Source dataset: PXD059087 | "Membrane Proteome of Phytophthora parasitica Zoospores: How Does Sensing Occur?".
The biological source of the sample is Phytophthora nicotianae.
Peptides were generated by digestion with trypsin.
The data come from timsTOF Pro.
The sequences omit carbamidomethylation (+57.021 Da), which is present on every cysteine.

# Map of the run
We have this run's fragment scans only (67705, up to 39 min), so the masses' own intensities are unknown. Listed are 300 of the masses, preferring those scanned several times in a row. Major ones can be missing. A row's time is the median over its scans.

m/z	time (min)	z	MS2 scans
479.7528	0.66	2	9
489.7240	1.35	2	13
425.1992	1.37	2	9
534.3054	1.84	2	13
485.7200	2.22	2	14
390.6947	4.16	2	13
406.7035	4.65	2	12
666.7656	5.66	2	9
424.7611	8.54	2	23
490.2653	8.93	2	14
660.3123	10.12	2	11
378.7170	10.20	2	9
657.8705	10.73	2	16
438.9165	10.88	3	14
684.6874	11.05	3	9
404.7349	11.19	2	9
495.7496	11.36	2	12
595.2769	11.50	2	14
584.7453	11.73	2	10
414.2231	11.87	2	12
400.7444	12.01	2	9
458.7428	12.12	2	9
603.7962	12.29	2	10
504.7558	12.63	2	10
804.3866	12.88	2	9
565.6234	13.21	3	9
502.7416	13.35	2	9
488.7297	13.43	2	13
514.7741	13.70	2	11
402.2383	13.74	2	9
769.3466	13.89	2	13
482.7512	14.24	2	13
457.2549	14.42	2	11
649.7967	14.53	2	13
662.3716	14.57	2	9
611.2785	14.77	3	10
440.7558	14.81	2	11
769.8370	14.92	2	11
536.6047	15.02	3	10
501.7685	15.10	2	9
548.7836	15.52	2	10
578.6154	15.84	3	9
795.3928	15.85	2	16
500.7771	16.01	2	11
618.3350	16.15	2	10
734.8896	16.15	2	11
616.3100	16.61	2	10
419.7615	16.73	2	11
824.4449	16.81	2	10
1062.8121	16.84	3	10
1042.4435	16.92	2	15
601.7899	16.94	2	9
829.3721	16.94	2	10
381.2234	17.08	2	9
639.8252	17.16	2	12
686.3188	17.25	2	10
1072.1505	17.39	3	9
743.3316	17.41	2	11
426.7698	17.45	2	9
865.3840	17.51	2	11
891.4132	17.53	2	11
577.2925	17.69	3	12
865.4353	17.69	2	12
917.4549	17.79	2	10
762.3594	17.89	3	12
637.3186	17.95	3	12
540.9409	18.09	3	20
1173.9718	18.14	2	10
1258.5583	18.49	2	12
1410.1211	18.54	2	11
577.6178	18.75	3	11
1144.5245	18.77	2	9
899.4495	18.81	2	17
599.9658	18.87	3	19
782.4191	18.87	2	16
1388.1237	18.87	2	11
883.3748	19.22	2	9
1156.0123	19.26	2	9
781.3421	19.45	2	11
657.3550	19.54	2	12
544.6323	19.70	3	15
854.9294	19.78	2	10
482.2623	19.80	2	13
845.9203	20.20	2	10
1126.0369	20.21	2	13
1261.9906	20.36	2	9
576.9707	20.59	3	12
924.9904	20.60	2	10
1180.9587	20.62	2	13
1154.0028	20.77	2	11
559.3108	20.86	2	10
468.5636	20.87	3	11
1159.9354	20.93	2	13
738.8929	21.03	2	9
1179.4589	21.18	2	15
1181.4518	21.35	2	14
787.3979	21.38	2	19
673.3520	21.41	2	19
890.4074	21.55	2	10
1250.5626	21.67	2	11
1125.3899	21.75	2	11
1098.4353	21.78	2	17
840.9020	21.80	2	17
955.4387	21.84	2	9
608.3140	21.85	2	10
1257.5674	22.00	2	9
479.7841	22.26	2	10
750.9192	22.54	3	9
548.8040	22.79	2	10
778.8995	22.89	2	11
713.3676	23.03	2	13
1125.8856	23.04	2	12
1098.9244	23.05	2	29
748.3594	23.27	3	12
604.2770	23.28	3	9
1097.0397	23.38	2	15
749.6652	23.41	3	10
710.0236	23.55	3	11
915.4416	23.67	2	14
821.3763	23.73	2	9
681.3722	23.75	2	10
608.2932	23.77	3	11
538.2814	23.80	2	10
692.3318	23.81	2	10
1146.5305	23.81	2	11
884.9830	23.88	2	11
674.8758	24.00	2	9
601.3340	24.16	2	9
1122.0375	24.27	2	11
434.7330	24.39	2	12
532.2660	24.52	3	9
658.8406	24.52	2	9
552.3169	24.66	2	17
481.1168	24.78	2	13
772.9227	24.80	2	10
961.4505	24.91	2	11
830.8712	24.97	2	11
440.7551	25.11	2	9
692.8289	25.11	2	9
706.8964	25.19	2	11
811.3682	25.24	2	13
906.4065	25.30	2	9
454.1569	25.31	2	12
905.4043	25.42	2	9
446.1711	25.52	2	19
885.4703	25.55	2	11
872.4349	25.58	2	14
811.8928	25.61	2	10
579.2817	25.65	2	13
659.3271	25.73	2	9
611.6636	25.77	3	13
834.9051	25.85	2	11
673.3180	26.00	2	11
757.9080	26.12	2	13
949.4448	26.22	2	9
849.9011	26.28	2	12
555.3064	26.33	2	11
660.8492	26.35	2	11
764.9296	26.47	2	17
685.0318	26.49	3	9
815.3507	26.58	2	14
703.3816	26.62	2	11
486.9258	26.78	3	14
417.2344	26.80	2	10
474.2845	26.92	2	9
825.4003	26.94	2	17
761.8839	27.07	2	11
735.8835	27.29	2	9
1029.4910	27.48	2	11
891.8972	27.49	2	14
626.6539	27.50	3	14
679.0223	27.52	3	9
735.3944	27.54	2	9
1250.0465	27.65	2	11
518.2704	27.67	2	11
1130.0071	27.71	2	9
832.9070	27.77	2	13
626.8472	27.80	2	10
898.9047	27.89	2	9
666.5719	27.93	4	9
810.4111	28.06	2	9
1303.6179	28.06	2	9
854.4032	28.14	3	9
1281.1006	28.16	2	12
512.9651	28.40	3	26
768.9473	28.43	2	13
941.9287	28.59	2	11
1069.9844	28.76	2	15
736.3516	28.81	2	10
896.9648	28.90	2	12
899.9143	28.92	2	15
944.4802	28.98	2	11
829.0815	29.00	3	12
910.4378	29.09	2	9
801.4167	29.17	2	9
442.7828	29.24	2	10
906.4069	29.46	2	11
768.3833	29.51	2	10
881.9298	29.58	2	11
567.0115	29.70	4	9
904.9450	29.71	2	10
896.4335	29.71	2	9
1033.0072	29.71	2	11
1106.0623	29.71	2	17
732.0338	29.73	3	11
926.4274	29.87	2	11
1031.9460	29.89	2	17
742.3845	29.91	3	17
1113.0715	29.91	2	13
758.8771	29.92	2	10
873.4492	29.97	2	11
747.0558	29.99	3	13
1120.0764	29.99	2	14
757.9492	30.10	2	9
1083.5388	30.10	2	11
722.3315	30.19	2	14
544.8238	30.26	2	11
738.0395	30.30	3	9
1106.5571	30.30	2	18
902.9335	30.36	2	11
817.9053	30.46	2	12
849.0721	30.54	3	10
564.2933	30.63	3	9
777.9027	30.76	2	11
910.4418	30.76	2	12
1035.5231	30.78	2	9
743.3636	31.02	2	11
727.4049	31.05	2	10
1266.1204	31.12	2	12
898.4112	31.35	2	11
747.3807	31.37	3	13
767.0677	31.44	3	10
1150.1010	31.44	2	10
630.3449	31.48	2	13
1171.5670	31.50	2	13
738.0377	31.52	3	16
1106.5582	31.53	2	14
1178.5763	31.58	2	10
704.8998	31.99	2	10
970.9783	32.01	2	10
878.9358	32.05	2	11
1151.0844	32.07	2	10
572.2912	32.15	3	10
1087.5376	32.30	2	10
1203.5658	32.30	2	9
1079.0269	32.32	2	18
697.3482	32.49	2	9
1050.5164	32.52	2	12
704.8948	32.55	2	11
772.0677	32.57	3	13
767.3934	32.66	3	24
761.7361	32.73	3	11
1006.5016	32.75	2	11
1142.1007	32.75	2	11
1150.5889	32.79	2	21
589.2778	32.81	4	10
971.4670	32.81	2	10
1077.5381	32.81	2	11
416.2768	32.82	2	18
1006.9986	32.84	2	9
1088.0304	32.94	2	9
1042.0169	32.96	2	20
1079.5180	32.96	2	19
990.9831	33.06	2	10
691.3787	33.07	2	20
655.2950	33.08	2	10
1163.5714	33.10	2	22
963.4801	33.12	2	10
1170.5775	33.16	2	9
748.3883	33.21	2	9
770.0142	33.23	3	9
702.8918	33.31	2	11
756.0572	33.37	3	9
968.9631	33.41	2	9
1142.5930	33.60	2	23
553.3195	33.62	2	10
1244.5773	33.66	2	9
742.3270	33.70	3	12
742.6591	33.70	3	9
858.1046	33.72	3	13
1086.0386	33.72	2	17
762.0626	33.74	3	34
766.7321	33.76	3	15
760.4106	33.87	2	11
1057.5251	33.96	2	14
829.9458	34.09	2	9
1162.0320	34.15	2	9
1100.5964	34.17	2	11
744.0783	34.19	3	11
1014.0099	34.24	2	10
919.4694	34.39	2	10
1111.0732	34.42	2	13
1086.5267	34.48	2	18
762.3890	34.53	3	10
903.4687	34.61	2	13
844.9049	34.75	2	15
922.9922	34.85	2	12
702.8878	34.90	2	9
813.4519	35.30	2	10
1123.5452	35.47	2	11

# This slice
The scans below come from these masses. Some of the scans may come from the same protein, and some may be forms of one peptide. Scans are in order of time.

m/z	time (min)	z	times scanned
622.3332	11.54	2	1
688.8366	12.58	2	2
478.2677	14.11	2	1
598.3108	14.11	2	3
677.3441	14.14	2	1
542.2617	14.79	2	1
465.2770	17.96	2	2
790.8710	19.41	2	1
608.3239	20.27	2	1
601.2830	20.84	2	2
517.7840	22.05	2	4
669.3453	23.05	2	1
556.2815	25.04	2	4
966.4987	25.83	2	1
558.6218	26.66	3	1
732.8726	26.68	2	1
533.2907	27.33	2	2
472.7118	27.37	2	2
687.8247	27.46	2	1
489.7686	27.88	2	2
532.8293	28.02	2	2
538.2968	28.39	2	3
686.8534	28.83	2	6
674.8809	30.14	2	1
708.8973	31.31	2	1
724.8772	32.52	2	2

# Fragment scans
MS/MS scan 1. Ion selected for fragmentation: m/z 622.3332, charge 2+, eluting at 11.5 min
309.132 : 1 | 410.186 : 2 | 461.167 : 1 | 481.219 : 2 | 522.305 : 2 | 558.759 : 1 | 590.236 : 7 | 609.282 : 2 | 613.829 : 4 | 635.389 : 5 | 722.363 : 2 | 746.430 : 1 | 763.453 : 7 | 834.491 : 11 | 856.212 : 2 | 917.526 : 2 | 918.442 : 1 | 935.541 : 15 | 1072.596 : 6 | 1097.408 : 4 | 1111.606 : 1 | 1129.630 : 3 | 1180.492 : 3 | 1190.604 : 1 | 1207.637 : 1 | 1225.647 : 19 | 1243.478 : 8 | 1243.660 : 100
Matched peaks: 522.305 y_4 | 635.389 y_5 | 763.453 y_6 | 834.491 y_7 | 935.541 y_8 | 1072.596 y_9 | 1129.630 y_10 | 309.132 b_4 | 410.186 b_5 | 481.219 b_6 | 609.282 b_7 | 722.363 b_8 | 746.430 y_6-NH3 | 917.526 y_8-H2O | 1111.606 y_10-H2O | 613.829 prec-NH3++ | 1243.660 prec
First choice: GGGHTAQIYAIR - almost certain

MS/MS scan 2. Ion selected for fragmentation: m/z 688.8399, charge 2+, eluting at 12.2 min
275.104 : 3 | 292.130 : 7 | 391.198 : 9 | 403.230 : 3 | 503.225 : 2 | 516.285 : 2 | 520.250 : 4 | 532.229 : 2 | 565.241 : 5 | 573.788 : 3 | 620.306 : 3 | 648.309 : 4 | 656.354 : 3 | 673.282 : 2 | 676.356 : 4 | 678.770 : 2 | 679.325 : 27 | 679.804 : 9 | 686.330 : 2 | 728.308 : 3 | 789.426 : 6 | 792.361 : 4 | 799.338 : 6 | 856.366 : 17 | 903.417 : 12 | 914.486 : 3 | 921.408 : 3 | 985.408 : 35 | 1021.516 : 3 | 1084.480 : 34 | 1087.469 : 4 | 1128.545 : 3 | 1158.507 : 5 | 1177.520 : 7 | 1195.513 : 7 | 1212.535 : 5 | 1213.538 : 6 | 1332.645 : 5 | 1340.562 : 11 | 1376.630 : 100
Matched peaks: 403.230 y_4 | 676.356 y_6 | 789.426 y_7 | 1087.469 b_9 | 1158.507 b_10 | 1128.545 y_10-NH3 | 1212.535 b_11-NH3 | 679.325 prec-H2O++ | 1213.538 b_11-NH3 13C
First choice: TENQNLCINAAK via the M+1 peak - more likely than not

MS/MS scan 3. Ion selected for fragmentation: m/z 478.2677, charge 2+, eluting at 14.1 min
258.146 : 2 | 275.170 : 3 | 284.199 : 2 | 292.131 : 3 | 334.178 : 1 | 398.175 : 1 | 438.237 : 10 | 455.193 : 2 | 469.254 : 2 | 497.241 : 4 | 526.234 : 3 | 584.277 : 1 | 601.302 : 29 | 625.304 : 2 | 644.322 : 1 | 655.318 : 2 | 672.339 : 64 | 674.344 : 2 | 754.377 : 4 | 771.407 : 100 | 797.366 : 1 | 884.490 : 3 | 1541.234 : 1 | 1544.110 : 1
Matched peaks: 275.170 y_2 | 438.237 y_3 | 601.302 y_4 | 672.339 y_5 | 771.407 y_6 | 884.490 y_7 | 284.199 b_3 | 258.146 y_2-NH3 | 584.277 y_4-NH3 | 655.318 y_5-NH3 | 754.377 y_6-NH3 | 292.131 int(YQ) | 334.178 int(VAY) | 398.175 int(AYY) | 455.193 int(YYQ) | 497.241 int(VAYY) | 526.234 int(AYYQ)
First choice: AIVAYYQK - highly likely; alternatively ALVAYYQK - less likely
Mass alone cannot separate the I and L versions.

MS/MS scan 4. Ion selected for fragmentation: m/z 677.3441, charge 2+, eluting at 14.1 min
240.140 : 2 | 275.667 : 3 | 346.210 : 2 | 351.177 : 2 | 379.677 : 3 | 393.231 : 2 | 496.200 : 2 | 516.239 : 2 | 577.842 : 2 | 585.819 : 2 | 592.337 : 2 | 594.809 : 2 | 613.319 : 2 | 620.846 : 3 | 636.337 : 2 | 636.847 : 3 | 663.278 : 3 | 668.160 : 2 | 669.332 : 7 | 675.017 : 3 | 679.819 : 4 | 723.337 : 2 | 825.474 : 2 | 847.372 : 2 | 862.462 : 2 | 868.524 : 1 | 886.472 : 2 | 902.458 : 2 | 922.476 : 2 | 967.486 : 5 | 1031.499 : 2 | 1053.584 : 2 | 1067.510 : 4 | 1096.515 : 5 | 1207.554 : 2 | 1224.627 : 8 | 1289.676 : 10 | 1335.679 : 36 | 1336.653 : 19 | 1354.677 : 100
Matched peaks: 346.210 y_7++ | 967.486 y_9 | 1096.515 y_10 | 1224.627 y_11 | 663.278 b_5 | 1207.554 b_11
First choice: EKEM(+15.99)EAFLAAAK - highly likely

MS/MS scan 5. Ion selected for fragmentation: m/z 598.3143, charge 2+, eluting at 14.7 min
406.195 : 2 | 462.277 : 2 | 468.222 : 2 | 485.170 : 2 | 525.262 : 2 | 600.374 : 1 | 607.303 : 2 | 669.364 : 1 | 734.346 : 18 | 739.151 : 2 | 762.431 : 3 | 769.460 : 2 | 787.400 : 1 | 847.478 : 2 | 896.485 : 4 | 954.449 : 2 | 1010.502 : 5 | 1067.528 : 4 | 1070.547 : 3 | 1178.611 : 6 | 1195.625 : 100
Matched peaks: 734.346 y_6 | 1010.502 y_8 | 1067.528 y_9 | 462.277 b_4 | 525.262 y_9-H2O++
First choice: KGYIEAEVMR - more likely than not

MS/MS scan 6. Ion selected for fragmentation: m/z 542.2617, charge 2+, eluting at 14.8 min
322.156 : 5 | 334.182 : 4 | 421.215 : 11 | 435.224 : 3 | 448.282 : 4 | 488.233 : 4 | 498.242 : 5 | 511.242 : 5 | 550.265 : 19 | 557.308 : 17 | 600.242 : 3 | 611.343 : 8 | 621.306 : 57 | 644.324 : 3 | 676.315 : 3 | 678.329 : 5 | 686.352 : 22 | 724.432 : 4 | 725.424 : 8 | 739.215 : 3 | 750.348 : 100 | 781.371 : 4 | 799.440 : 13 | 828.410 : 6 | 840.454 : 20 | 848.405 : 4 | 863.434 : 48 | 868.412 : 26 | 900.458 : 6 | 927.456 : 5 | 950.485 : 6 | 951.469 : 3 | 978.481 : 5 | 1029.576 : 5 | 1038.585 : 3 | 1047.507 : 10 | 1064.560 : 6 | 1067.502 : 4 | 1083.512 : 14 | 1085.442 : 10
Matched peaks: 322.156 y_2 | 550.265 y_4 | 621.306 y_5 | 750.348 y_6 | 863.434 y_7 | 334.182 b_3 | 557.308 y_5-CH4SO | 686.352 y_6-CH4SO | 799.440 y_7-CH4SO
First choice: GYIEAEVM(+15.99)R - highly likely

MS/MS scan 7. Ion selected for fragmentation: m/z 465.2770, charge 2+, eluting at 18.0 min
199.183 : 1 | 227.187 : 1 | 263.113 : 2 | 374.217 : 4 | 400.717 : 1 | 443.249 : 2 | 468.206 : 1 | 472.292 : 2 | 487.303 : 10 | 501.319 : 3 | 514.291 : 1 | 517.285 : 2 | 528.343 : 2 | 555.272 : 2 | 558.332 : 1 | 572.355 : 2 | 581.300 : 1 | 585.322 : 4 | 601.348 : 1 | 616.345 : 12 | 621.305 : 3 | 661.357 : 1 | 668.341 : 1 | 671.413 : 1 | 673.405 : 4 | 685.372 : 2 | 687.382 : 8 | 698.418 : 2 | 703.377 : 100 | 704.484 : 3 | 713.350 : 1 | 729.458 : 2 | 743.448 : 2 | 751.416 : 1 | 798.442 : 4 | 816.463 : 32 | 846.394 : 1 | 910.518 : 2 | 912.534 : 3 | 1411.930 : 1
Matched peaks: 374.217 y_4 | 487.303 y_5 | 616.345 y_6 | 703.377 y_7 | 816.463 y_8 | 443.249 b_4 | 698.418 b_7 | 685.372 y_7-H2O | 199.183 a_2
First choice: ILSELAAGR - almost certain

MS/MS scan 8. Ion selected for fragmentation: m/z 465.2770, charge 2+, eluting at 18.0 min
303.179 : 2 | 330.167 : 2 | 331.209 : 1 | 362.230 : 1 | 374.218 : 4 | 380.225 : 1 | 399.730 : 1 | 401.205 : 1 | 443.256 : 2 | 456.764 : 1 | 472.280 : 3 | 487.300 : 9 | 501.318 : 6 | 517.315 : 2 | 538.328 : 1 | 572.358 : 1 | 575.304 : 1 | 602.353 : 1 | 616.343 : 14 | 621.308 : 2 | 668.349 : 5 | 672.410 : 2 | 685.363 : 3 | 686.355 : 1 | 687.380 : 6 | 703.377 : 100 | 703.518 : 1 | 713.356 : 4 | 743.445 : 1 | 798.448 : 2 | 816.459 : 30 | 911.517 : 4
Same precursor as scan 7 and at about the same time. Shared peaks include scan 7's b_4, y_4, y_5, y_6, y_7 and y_8.
Matched peaks: 303.179 y_3 | 374.218 y_4 | 487.300 y_5 | 616.343 y_6 | 703.377 y_7 | 816.459 y_8 | 443.256 b_4 | 685.363 y_7-H2O | 686.355 y_7-NH3 | 798.448 y_8-H2O | 399.730 y_8-H2O++ | 538.328 b_5-H2O | 456.764 prec-NH3++ | 330.167 int(LSE) | 401.205 int(SELA)
First choice: ILSELAAGR - almost certain

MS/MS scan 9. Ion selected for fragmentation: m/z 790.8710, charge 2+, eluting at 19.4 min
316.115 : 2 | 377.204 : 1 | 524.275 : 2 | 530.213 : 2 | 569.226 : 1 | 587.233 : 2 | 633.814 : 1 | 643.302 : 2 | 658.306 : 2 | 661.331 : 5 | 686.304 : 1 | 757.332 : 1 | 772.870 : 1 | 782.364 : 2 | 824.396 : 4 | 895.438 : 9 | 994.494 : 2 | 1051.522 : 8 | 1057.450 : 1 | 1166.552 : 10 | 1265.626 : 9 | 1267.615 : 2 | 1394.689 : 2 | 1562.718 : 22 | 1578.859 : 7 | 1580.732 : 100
Matched peaks: 377.204 y_3 | 524.275 y_4 | 661.331 y_5 | 824.396 y_6 | 895.438 y_7 | 994.494 y_8 | 1051.522 y_9 | 1166.552 y_10 | 1265.626 y_11 | 316.115 b_3 | 530.213 b_5 | 587.233 b_6 | 686.304 b_7 | 757.332 b_8 | 1057.450 b_10 | 569.226 b_6-H2O | 658.306 a_7 | 782.364 prec-NH3++ | 1580.732 prec
First choice: EGEVDGVAYHFTEK - almost certain

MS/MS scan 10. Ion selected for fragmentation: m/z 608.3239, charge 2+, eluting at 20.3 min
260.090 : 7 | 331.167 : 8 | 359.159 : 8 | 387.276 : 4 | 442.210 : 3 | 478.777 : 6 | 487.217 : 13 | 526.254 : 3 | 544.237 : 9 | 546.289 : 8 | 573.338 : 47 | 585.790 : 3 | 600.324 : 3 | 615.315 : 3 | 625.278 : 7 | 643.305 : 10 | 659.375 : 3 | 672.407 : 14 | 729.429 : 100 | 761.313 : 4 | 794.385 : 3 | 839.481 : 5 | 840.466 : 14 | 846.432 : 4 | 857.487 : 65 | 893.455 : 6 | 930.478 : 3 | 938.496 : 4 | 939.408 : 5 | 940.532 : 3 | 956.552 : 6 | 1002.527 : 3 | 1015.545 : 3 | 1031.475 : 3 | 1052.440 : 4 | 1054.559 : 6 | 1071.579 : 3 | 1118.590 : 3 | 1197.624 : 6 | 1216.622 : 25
Matched peaks: 387.276 y_3 | 573.338 y_5 | 672.407 y_6 | 729.429 y_7 | 857.487 y_8 | 956.552 y_9 | 478.777 y_9++ | 1071.579 y_10 | 260.090 b_3 | 359.159 b_4 | 487.217 b_5 | 544.237 b_6 | 643.305 b_7 | 839.481 y_8-H2O | 840.466 y_8-NH3 | 1054.559 y_10-NH3 | 615.315 a_7
First choice: SGDVQGVGEVLR - almost certain

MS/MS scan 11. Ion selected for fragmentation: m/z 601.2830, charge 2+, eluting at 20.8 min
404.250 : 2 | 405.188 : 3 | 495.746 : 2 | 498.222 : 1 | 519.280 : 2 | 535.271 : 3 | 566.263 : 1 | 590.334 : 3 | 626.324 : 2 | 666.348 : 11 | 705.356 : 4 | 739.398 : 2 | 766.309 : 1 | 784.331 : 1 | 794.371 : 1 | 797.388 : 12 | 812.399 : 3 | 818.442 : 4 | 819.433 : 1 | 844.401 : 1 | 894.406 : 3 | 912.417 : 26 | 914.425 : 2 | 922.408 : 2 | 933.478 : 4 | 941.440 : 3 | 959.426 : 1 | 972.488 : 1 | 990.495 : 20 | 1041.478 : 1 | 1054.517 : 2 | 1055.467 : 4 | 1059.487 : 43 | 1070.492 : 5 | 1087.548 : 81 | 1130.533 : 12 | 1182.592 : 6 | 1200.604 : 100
Matched peaks: 404.250 y_3 | 519.280 y_4 | 666.348 y_5 | 797.388 y_6 | 912.417 y_7 | 1059.487 y_8 | 1130.533 y_9 | 1055.467 b_9 | 894.406 y_7-H2O | 1041.478 y_8-H2O
First choice: AAFDMFDKEK - almost certain

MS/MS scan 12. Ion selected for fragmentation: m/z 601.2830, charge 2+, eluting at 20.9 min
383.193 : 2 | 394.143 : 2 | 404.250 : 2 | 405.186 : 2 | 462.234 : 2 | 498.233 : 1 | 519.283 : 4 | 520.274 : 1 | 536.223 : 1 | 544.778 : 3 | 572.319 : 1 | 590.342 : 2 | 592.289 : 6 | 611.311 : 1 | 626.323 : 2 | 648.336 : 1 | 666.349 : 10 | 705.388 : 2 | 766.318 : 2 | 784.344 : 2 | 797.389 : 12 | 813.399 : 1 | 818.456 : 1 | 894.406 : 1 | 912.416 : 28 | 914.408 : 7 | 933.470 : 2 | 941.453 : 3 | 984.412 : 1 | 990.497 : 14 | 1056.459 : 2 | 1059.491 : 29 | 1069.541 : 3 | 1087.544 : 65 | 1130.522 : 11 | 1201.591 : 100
The same precursor as scan 11 and at about the same time. Shared peaks include that scan's y_3, y_4, y_5, y_6, y_7, y_8 and y_9.
Matched peaks: 404.250 y_3 | 519.283 y_4 | 666.349 y_5 | 797.389 y_6 | 912.416 y_7 | 1059.491 y_8 | 1130.522 y_9 | 536.223 b_5 | 648.336 y_5-H2O | 894.406 y_7-H2O | 394.143 int(FDM)
First choice: AAFDMFDKEK - almost certain

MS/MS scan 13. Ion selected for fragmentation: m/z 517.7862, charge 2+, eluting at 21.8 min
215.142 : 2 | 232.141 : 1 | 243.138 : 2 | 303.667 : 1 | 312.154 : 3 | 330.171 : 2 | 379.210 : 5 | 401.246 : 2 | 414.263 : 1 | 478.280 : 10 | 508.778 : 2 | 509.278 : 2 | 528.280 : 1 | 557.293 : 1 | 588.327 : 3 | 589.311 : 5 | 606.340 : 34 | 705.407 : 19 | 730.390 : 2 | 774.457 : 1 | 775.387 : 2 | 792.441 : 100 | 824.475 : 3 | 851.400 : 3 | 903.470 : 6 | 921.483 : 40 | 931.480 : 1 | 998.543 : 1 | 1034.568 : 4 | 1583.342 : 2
Matched peaks: 232.141 y_2 | 379.210 y_3 | 478.280 y_4 | 606.340 y_5 | 705.407 y_6 | 792.441 y_7 | 921.483 y_8 | 243.138 b_2 | 330.171 b_3 | 557.293 b_5 | 589.311 y_5-NH3 | 903.470 y_8-H2O | 312.154 b_3-H2O | 215.142 a_2 | 508.778 prec-H2O++ | 509.278 prec-NH3++ | 1034.568 prec
First choice: IESVQVFGR - almost certain

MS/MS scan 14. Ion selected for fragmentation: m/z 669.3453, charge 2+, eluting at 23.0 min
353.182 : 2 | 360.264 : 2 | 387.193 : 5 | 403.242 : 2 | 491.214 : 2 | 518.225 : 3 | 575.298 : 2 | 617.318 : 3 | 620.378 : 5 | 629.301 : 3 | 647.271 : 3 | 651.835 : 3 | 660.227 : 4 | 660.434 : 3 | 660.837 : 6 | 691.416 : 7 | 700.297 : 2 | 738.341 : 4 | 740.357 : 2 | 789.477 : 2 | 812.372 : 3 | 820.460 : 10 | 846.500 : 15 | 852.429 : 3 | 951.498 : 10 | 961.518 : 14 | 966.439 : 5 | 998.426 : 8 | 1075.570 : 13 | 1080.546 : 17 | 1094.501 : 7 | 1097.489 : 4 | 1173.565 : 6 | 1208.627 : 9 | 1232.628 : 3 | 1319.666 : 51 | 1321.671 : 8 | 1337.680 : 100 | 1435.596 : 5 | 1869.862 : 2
Against scan 4, the neutral mass is about 16.00 Da lighter. Moved by the same mass: that scan's b_5 to 647.271, y_9 to 951.498, y_11 to 1208.627.
Matched peaks: 620.378 y_6 | 691.416 y_7 | 820.460 y_8 | 951.498 y_9 | 1080.546 y_10 | 1208.627 y_11 | 387.193 b_3 | 518.225 b_4 | 647.271 b_5 | 700.297 b_6-H2O | 1173.565 b_11-H2O | 660.837 prec-NH3++ | 1337.680 prec
First choice: EKEMEAFLAAAK - almost certain
Further peaks fit a co-eluting peptide: NFNDGETSIIVK/2 at m/z 668.85, with 660.434 y_6 | 789.477 y_7 | 846.500 y_8 | 961.518 y_9 | 1075.570 y_10

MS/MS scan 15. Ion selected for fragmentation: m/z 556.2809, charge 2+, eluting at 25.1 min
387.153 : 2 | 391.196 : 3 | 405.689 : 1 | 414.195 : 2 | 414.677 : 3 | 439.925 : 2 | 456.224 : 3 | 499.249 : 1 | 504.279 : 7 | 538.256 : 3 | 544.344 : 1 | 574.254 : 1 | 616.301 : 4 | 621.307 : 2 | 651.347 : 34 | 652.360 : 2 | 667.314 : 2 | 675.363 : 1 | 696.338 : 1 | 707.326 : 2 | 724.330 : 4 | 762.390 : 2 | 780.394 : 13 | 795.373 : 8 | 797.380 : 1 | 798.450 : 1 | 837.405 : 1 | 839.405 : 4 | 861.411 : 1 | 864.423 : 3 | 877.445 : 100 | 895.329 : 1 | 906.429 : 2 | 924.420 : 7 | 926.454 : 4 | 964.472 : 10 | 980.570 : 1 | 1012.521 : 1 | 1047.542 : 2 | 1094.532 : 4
Matched peaks: 391.196 y_3 | 504.279 y_4 | 651.347 y_5 | 780.394 y_6 | 877.445 y_7 | 964.472 y_8 | 762.390 y_6-H2O | 616.301 int(PEFIE)
First choice: FSPEFIESR - almost certain

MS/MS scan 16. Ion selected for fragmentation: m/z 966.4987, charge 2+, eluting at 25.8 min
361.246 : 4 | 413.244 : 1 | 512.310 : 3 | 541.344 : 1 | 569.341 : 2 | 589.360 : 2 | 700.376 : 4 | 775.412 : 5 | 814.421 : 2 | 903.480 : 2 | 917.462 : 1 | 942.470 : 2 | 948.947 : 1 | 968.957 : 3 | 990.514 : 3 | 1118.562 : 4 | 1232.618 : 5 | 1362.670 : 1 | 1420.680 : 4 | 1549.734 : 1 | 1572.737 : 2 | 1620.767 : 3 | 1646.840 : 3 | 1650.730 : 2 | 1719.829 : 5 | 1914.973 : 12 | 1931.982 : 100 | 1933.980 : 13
Matched peaks: 361.246 y_3 | 589.360 y_5 | 775.412 y_7 | 903.480 y_8 | 990.514 y_9 | 1118.562 y_10 | 1232.618 y_11 | 1420.680 y_13 | 1549.734 y_14 | 1620.767 y_15 | 1719.829 y_16 | 512.310 b_5 | 700.376 b_7 | 814.421 b_8 | 942.470 b_9 | 1931.982 prec | 413.244 int(LVAE)
First choice: VLVAEGMNQSQADEVITK - almost certain

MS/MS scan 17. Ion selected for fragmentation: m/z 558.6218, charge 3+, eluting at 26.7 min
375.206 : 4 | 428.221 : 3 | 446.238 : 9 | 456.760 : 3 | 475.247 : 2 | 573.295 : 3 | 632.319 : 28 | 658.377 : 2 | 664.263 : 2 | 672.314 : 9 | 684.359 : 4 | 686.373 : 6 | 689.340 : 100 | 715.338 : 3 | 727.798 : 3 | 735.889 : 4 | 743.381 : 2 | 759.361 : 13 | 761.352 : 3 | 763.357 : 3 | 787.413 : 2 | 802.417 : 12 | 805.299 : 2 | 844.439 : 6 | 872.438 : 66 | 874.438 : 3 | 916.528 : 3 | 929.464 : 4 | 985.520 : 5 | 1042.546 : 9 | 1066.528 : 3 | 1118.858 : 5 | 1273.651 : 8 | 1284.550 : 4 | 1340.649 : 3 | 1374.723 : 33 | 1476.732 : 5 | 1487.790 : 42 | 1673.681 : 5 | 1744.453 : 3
Matched peaks: 375.206 y_3 | 446.238 y_4 | 632.319 y_5 | 689.340 y_6 | 802.417 y_7 | 1273.651 y_11 | 1374.723 y_12 | 1487.790 y_13 | 759.361 b_7 | 872.438 b_8 | 985.520 b_9 | 1042.546 b_10 | 672.314 y_6-NH3 | 735.889 y_13-NH3++ | 844.439 a_8
First choice: GEITDKDIIGWANNK - almost certain

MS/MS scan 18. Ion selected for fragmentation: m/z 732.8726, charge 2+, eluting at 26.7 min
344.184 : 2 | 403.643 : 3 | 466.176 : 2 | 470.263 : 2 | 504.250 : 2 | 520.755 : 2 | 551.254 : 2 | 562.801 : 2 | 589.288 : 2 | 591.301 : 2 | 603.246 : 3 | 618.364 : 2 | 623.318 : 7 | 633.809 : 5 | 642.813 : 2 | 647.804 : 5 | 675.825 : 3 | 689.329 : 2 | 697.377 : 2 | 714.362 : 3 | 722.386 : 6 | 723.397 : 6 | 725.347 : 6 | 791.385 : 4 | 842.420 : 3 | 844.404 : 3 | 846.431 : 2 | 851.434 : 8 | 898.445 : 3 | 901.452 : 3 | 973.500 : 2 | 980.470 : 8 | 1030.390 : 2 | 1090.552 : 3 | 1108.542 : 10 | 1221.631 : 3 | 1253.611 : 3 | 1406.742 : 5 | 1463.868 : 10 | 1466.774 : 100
Matched peaks: 623.318 y_5 | 722.386 y_6 | 851.434 y_7 | 980.470 y_8 | 1108.542 y_9 | 1221.631 y_10 | 842.420 b_8 | 725.347 b_7-H2O | 470.263 int(VIQE)
First choice: GSVIQEEVSTIM(+15.99)R - almost certain

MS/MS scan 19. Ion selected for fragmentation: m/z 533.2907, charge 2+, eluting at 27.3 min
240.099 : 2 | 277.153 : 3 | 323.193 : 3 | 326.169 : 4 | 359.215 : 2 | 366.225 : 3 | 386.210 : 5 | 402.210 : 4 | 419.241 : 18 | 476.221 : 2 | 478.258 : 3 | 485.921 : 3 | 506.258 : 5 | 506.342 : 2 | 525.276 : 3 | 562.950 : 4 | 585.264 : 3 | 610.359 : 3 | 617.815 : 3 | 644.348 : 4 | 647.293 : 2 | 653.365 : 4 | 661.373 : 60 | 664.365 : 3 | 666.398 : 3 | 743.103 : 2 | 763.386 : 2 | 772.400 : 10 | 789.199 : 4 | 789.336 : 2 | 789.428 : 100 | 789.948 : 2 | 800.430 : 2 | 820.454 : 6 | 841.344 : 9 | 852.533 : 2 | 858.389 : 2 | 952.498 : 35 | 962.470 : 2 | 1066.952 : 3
Matched peaks: 419.241 y_3 | 661.373 y_5 | 789.428 y_6 | 952.498 y_7 | 277.153 b_2 | 402.210 y_3-NH3 | 644.348 y_5-NH3 | 772.400 y_6-NH3 | 386.210 y_6-H2O++
First choice: LYQELPFR - highly likely

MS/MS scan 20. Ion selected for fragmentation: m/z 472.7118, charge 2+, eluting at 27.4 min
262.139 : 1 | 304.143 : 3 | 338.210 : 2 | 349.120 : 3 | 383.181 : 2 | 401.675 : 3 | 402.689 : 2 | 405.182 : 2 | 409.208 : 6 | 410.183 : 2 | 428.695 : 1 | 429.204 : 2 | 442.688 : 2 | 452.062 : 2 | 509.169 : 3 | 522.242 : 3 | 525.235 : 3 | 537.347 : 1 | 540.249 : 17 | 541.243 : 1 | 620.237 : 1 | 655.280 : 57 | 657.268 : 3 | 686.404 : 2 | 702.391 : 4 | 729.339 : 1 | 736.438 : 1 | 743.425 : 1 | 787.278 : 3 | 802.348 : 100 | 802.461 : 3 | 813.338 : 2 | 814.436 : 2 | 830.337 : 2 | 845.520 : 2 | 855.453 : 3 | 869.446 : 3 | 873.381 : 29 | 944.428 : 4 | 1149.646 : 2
Against scan 11, this peptide measures about 257.14 Da lighter. Shifted by that mass: that scan's y_4 to 262.139 (y_2 here), y_5 to 409.208 (y_3 here), y_6 to 540.249 (y_4 here), y_7 to 655.280 (y_5 here), y_8 to 802.348 (y_6 here).
Matched peaks: 262.139 y_2 | 409.208 y_3 | 540.249 y_4 | 655.280 y_5 | 802.348 y_6 | 401.675 y_6++ | 873.381 y_7 | 405.182 b_4 | 522.242 y_4-H2O | 509.169 int(DMFD)
First choice: AAFDMFDK - almost certain

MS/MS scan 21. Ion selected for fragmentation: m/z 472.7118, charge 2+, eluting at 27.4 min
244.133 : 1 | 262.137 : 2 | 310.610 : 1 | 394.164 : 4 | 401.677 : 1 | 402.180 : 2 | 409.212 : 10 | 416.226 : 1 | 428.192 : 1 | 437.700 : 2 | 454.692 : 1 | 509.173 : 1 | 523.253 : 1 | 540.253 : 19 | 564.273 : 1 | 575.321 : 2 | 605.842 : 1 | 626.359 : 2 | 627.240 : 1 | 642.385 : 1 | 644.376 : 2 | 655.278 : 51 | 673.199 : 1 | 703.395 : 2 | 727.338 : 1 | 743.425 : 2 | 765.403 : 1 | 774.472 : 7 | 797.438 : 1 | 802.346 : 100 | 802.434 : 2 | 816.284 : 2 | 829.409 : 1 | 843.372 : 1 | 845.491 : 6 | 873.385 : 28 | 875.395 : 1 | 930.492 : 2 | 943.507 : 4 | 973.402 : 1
Same precursor as scan 20 and at about the same time. The peaks in common include scan 20's y_3, y_4, y_5, y_6, y_6++ and y_7.
Matched peaks: 409.212 y_3 | 540.253 y_4 | 655.278 y_5 | 802.346 y_6 | 401.677 y_6++ | 873.385 y_7 | 244.133 y_2-H2O | 428.192 y_7-H2O++ | 509.173 int(DMFD)
First choice: AAFDMFDK - almost certain

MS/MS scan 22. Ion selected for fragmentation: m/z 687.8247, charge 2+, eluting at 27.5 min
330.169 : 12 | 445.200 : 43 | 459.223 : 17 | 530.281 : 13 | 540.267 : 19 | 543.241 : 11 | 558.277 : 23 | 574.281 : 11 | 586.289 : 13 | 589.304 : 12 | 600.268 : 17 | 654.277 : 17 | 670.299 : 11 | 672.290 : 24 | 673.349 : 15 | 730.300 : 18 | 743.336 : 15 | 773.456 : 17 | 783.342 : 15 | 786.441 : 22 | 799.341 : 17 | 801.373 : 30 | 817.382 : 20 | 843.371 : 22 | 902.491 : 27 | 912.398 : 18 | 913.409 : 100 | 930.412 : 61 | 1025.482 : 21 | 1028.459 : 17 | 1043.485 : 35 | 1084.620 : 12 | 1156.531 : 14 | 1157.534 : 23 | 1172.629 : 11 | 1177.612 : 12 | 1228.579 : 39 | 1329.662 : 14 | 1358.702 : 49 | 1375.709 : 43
Matched peaks: 574.281 y_5 | 817.382 y_7 | 445.200 b_4 | 558.277 b_5 | 801.373 b_7 | 930.412 b_8 | 1043.485 b_9 | 1157.534 b_10 | 1228.579 b_11 | 672.290 y_6-NH3 | 913.409 y_8-NH3 | 1156.531 y_10-H2O | 540.267 b_5-H2O | 783.342 b_7-H2O | 912.398 b_8-H2O | 1025.482 b_9-H2O
First choice: TVDEIQDELNAQ - almost certain

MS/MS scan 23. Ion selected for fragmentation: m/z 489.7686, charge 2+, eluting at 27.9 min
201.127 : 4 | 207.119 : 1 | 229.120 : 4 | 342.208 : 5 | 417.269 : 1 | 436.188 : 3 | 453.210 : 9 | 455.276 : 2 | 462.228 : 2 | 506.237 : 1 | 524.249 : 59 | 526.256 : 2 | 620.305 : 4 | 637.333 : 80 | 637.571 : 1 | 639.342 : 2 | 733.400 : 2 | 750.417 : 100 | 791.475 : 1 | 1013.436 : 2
Matched peaks: 453.210 y_3 | 524.249 y_4 | 637.333 y_5 | 750.417 y_6 | 229.120 b_2 | 342.208 b_3 | 436.188 y_3-NH3 | 506.237 y_4-H2O | 620.305 y_5-NH3 | 733.400 y_6-NH3 | 201.127 a_2
First choice: DILLAYDR - almost certain

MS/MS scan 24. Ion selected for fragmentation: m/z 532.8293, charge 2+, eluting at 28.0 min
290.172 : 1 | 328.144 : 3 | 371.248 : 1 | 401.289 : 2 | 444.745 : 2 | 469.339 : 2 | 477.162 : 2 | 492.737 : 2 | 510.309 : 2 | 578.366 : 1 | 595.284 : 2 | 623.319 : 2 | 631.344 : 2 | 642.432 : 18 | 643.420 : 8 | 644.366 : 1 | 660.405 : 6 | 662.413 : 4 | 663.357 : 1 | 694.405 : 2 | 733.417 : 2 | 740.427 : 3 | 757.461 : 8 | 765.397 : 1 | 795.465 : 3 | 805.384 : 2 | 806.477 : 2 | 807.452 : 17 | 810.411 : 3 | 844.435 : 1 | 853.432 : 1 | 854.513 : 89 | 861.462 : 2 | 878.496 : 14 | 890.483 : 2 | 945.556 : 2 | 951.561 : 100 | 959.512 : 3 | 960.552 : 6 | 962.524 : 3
Matched peaks: 401.289 y_3 | 642.432 y_5 | 757.461 y_6 | 854.513 y_7 | 951.561 y_8 | 740.427 y_6-NH3
First choice: LPPDQILLR - almost certain

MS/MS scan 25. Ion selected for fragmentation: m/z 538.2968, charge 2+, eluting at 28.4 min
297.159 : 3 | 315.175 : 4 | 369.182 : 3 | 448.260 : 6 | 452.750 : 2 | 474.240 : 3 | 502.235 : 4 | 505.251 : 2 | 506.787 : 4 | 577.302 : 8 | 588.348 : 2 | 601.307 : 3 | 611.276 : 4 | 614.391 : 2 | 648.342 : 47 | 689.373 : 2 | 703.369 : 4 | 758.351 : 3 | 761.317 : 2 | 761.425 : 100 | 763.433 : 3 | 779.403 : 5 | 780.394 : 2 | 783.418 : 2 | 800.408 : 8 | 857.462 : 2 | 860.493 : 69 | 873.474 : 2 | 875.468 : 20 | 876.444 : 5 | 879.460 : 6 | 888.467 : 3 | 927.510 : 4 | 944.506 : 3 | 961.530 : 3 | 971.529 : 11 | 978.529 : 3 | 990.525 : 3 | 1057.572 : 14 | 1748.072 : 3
Matched peaks: 448.260 y_4 | 577.302 y_5 | 648.342 y_6 | 761.425 y_7 | 860.493 y_8 | 944.506 y_9-NH3 | 297.159 b_3-H2O
First choice: NTVLAEMGLK - almost certain

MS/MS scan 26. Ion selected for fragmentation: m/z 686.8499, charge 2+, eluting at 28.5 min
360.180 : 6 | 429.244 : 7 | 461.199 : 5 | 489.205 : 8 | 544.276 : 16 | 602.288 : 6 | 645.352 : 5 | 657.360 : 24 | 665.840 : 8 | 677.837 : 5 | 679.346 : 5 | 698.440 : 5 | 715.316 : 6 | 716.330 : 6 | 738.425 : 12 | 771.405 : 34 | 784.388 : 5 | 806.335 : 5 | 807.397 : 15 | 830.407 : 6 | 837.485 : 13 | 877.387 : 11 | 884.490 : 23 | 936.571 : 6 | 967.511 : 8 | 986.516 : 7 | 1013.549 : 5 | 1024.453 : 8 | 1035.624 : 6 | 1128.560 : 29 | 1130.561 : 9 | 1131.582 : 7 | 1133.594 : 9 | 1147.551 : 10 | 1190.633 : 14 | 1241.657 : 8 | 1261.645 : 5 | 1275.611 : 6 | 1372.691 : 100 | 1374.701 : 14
Matched peaks: 429.244 y_4 | 544.276 y_5 | 657.360 y_6 | 771.405 y_7 | 884.490 y_8 | 1128.560 y_10 | 489.205 b_4 | 602.288 b_5 | 716.330 b_6 | 677.837 prec-H2O++ | 1372.691 prec
First choice: MLDELNIDPNAK - almost certain

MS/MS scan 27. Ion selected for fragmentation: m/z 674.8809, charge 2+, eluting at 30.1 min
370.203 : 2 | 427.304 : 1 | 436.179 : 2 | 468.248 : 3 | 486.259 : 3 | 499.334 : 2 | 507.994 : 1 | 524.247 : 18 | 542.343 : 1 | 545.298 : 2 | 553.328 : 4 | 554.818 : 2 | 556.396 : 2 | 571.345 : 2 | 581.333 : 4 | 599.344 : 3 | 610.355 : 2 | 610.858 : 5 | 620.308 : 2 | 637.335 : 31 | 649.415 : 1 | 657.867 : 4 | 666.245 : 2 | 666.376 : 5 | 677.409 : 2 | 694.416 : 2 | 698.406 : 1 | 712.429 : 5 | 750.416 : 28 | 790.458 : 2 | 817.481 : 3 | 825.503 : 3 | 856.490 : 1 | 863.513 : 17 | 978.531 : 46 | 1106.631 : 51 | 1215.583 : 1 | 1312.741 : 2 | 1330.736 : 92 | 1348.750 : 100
Compared with scan 23, this peptide measures about 370.22 Da heavier. The peaks in common include scan 23's y_4, y_5 and y_6. Shifted by that mass: that scan's b_2 to 599.344 (b_5 here), b_3 to 712.429 (b_6 here).
Matched peaks: 524.247 y_4 | 637.335 y_5 | 750.416 y_6 | 863.513 y_7 | 978.531 y_8 | 1106.631 y_9 | 610.355 y_10++ | 486.259 b_4 | 599.344 b_5 | 712.429 b_6 | 825.503 b_7 | 436.179 y_3-NH3 | 620.308 y_5-NH3 | 545.298 y_9-NH3++ | 468.248 b_4-H2O | 581.333 b_5-H2O | 694.416 b_6-H2O | 571.345 a_5 | 666.376 prec-NH3++ | 1348.750 prec
First choice: EIKDILLAYDR - almost certain

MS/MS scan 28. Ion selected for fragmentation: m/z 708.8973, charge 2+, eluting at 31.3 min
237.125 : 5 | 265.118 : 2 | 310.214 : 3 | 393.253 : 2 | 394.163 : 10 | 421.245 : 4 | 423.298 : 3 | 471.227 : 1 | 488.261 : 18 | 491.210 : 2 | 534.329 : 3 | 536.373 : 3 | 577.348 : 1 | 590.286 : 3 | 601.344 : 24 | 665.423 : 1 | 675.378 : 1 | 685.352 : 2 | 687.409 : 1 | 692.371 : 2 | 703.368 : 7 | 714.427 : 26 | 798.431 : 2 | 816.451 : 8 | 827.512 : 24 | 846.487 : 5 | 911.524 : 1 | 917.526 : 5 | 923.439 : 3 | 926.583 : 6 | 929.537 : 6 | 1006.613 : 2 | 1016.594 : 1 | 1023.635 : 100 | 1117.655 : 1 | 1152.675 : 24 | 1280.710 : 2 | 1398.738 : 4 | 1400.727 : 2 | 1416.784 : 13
Matched peaks: 488.261 y_4 | 601.344 y_5 | 714.427 y_6 | 827.512 y_7 | 926.583 y_8 | 1023.635 y_9 | 1152.675 y_10 | 265.118 b_2 | 394.163 b_3 | 491.210 b_4 | 590.286 b_5 | 703.368 b_6 | 816.451 b_7 | 929.537 b_8 | 471.227 y_4-NH3 | 1006.613 y_9-NH3 | 685.352 b_6-H2O | 911.524 b_8-H2O | 237.125 a_2 | 675.378 a_6 | 1416.784 prec | 310.214 int(PVL) | 423.298 int(PVLL)
First choice: TYEPVLLLGQQR - almost certain

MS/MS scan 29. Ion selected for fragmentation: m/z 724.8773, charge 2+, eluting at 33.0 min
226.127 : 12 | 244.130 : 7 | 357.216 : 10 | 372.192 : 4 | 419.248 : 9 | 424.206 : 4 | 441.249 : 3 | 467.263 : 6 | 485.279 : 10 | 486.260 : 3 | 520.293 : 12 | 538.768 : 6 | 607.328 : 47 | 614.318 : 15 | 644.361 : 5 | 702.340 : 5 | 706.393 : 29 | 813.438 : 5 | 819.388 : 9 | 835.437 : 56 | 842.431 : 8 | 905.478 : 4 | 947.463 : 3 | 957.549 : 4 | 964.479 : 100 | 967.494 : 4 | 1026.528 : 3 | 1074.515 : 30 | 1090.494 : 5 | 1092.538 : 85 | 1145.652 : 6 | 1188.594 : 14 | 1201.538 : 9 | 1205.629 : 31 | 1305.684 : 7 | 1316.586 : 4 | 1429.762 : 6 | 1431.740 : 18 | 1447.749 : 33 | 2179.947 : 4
Against scan 18, the neutral mass is about 15.99 Da lighter. The peaks in common include scan 18's b_8. Moved by the same mass: that scan's y_5 to 607.328, y_6 to 706.393, y_7 to 835.437, y_8 to 964.479, y_9 to 1092.538.
Matched peaks: 419.248 y_3 | 520.293 y_4 | 607.328 y_5 | 706.393 y_6 | 835.437 y_7 | 964.479 y_8 | 1092.538 y_9 | 1205.629 y_10 | 244.130 b_3 | 357.216 b_4 | 485.279 b_5 | 614.318 b_6 | 842.431 b_8 | 947.463 y_8-NH3 | 1074.515 y_9-H2O | 1188.594 y_10-NH3 | 467.263 b_5-H2O
First choice: GSVIQEEVSTIMR - almost certain

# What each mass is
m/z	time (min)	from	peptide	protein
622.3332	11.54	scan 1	GGGHTAQIYAIR	40S ribosomal protein S16 (W2L176)
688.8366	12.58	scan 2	TENQNLCINAAK via the M+1 peak (uncertain)	Fimbrin (A0A0W8E0I7), if the peptide is right
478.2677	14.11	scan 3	AIVAYYQK	40S ribosomal protein S16 (W2L176)
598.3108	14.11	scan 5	KGYIEAEVMR (uncertain)	EF-hand domain-containing protein (W2IA05), if the peptide is right
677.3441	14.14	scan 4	EKEM(+15.99)EAFLAAAK	EF-hand domain-containing protein (W2IA05)
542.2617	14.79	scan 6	GYIEAEVM(+15.99)R	EF-hand domain-containing protein (W2IA05)
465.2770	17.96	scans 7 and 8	ILSELAAGR	Fimbrin (A0A0W8E0I7)
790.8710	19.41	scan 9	EGEVDGVAYHFTEK	guanylate kinase (A0A0W8C585)
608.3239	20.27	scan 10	SGDVQGVGEVLR	Hexose transporter 1 (W2FYX0)
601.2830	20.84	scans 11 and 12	AAFDMFDKEK	EF-hand domain-containing protein (W2IA05)
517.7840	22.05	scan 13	IESVQVFGR	40S ribosomal protein S16 (W2L176)
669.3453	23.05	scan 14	EKEMEAFLAAAK	EF-hand domain-containing protein (W2IA05)
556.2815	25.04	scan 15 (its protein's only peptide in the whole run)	FSPEFIESR	PX domain-containing protein (W2FKI5) (rests on one peptide)
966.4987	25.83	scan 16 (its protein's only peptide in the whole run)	VLVAEGMNQSQADEVITK	HAD hydrolase, family IA (W2LUF3) (rests on one peptide)
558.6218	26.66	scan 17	GEITDKDIIGWANNK	Fimbrin (A0A0W8E0I7)
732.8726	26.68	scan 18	GSVIQEEVSTIM(+15.99)R	EF-hand domain-containing protein (W2IA05)
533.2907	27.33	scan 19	LYQELPFR	Hexose transporter 1 (W2FYX0)
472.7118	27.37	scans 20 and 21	AAFDMFDK	EF-hand domain-containing protein (W2IA05)
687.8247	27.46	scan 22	TVDEIQDELNAQ	Hexose transporter 1 (W2FYX0)
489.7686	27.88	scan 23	DILLAYDR	40S ribosomal protein S16 (W2L176)
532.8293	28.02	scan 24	LPPDQILLR	Fimbrin (A0A0W8E0I7)
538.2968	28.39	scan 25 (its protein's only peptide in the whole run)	NTVLAEMGLK	Thioredoxin (A0A0W8C7H2) (rests on one peptide)
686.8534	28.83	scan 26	MLDELNIDPNAK	guanylate kinase (A0A0W8C585)
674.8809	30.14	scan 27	EIKDILLAYDR	40S ribosomal protein S16 (W2L176)
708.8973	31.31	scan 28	TYEPVLLLGQQR	40S ribosomal protein S16 (W2L176)
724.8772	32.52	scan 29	GSVIQEEVSTIMR	EF-hand domain-containing protein (W2IA05)

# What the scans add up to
- Scans 1, 3, 13, 23, 27 and 28: 6 peptides of 40S ribosomal protein S16 (L917_10242, W2L176). These scans cover residues 24-32, 68-79, 91-102, 108-115 and 124-134 of its 163 residues.
- Scans 4, 6, 11, 12, 14, 18, 20, 21 and 29: 5 peptides of EF-hand domain-containing protein (L916_16813, W2IA05). These scans cover residues 26-35, 37-49, 116-124 and 136-147 of its 172 residues. Scan 5 may belong here too.
- Scans 7, 8, 17 and 24: 3 peptides of Fimbrin (AM587_10011915, A0A0W8E0I7). These scans cover residues 576-584 and 809-832 of its 931 residues. Scan 2 may belong here too.
- Scans 9 and 26: 2 peptides of guanylate kinase (AM587_10009034, A0A0W8C585). These scans cover residues 43-54 and 516-529 of its 666 residues.
- Scans 10, 19 and 22: 3 peptides of Hexose transporter 1 (L915_17598, W2FYX0). These scans cover residues 77-84, 363-374 and 567-578 of its 578 residues.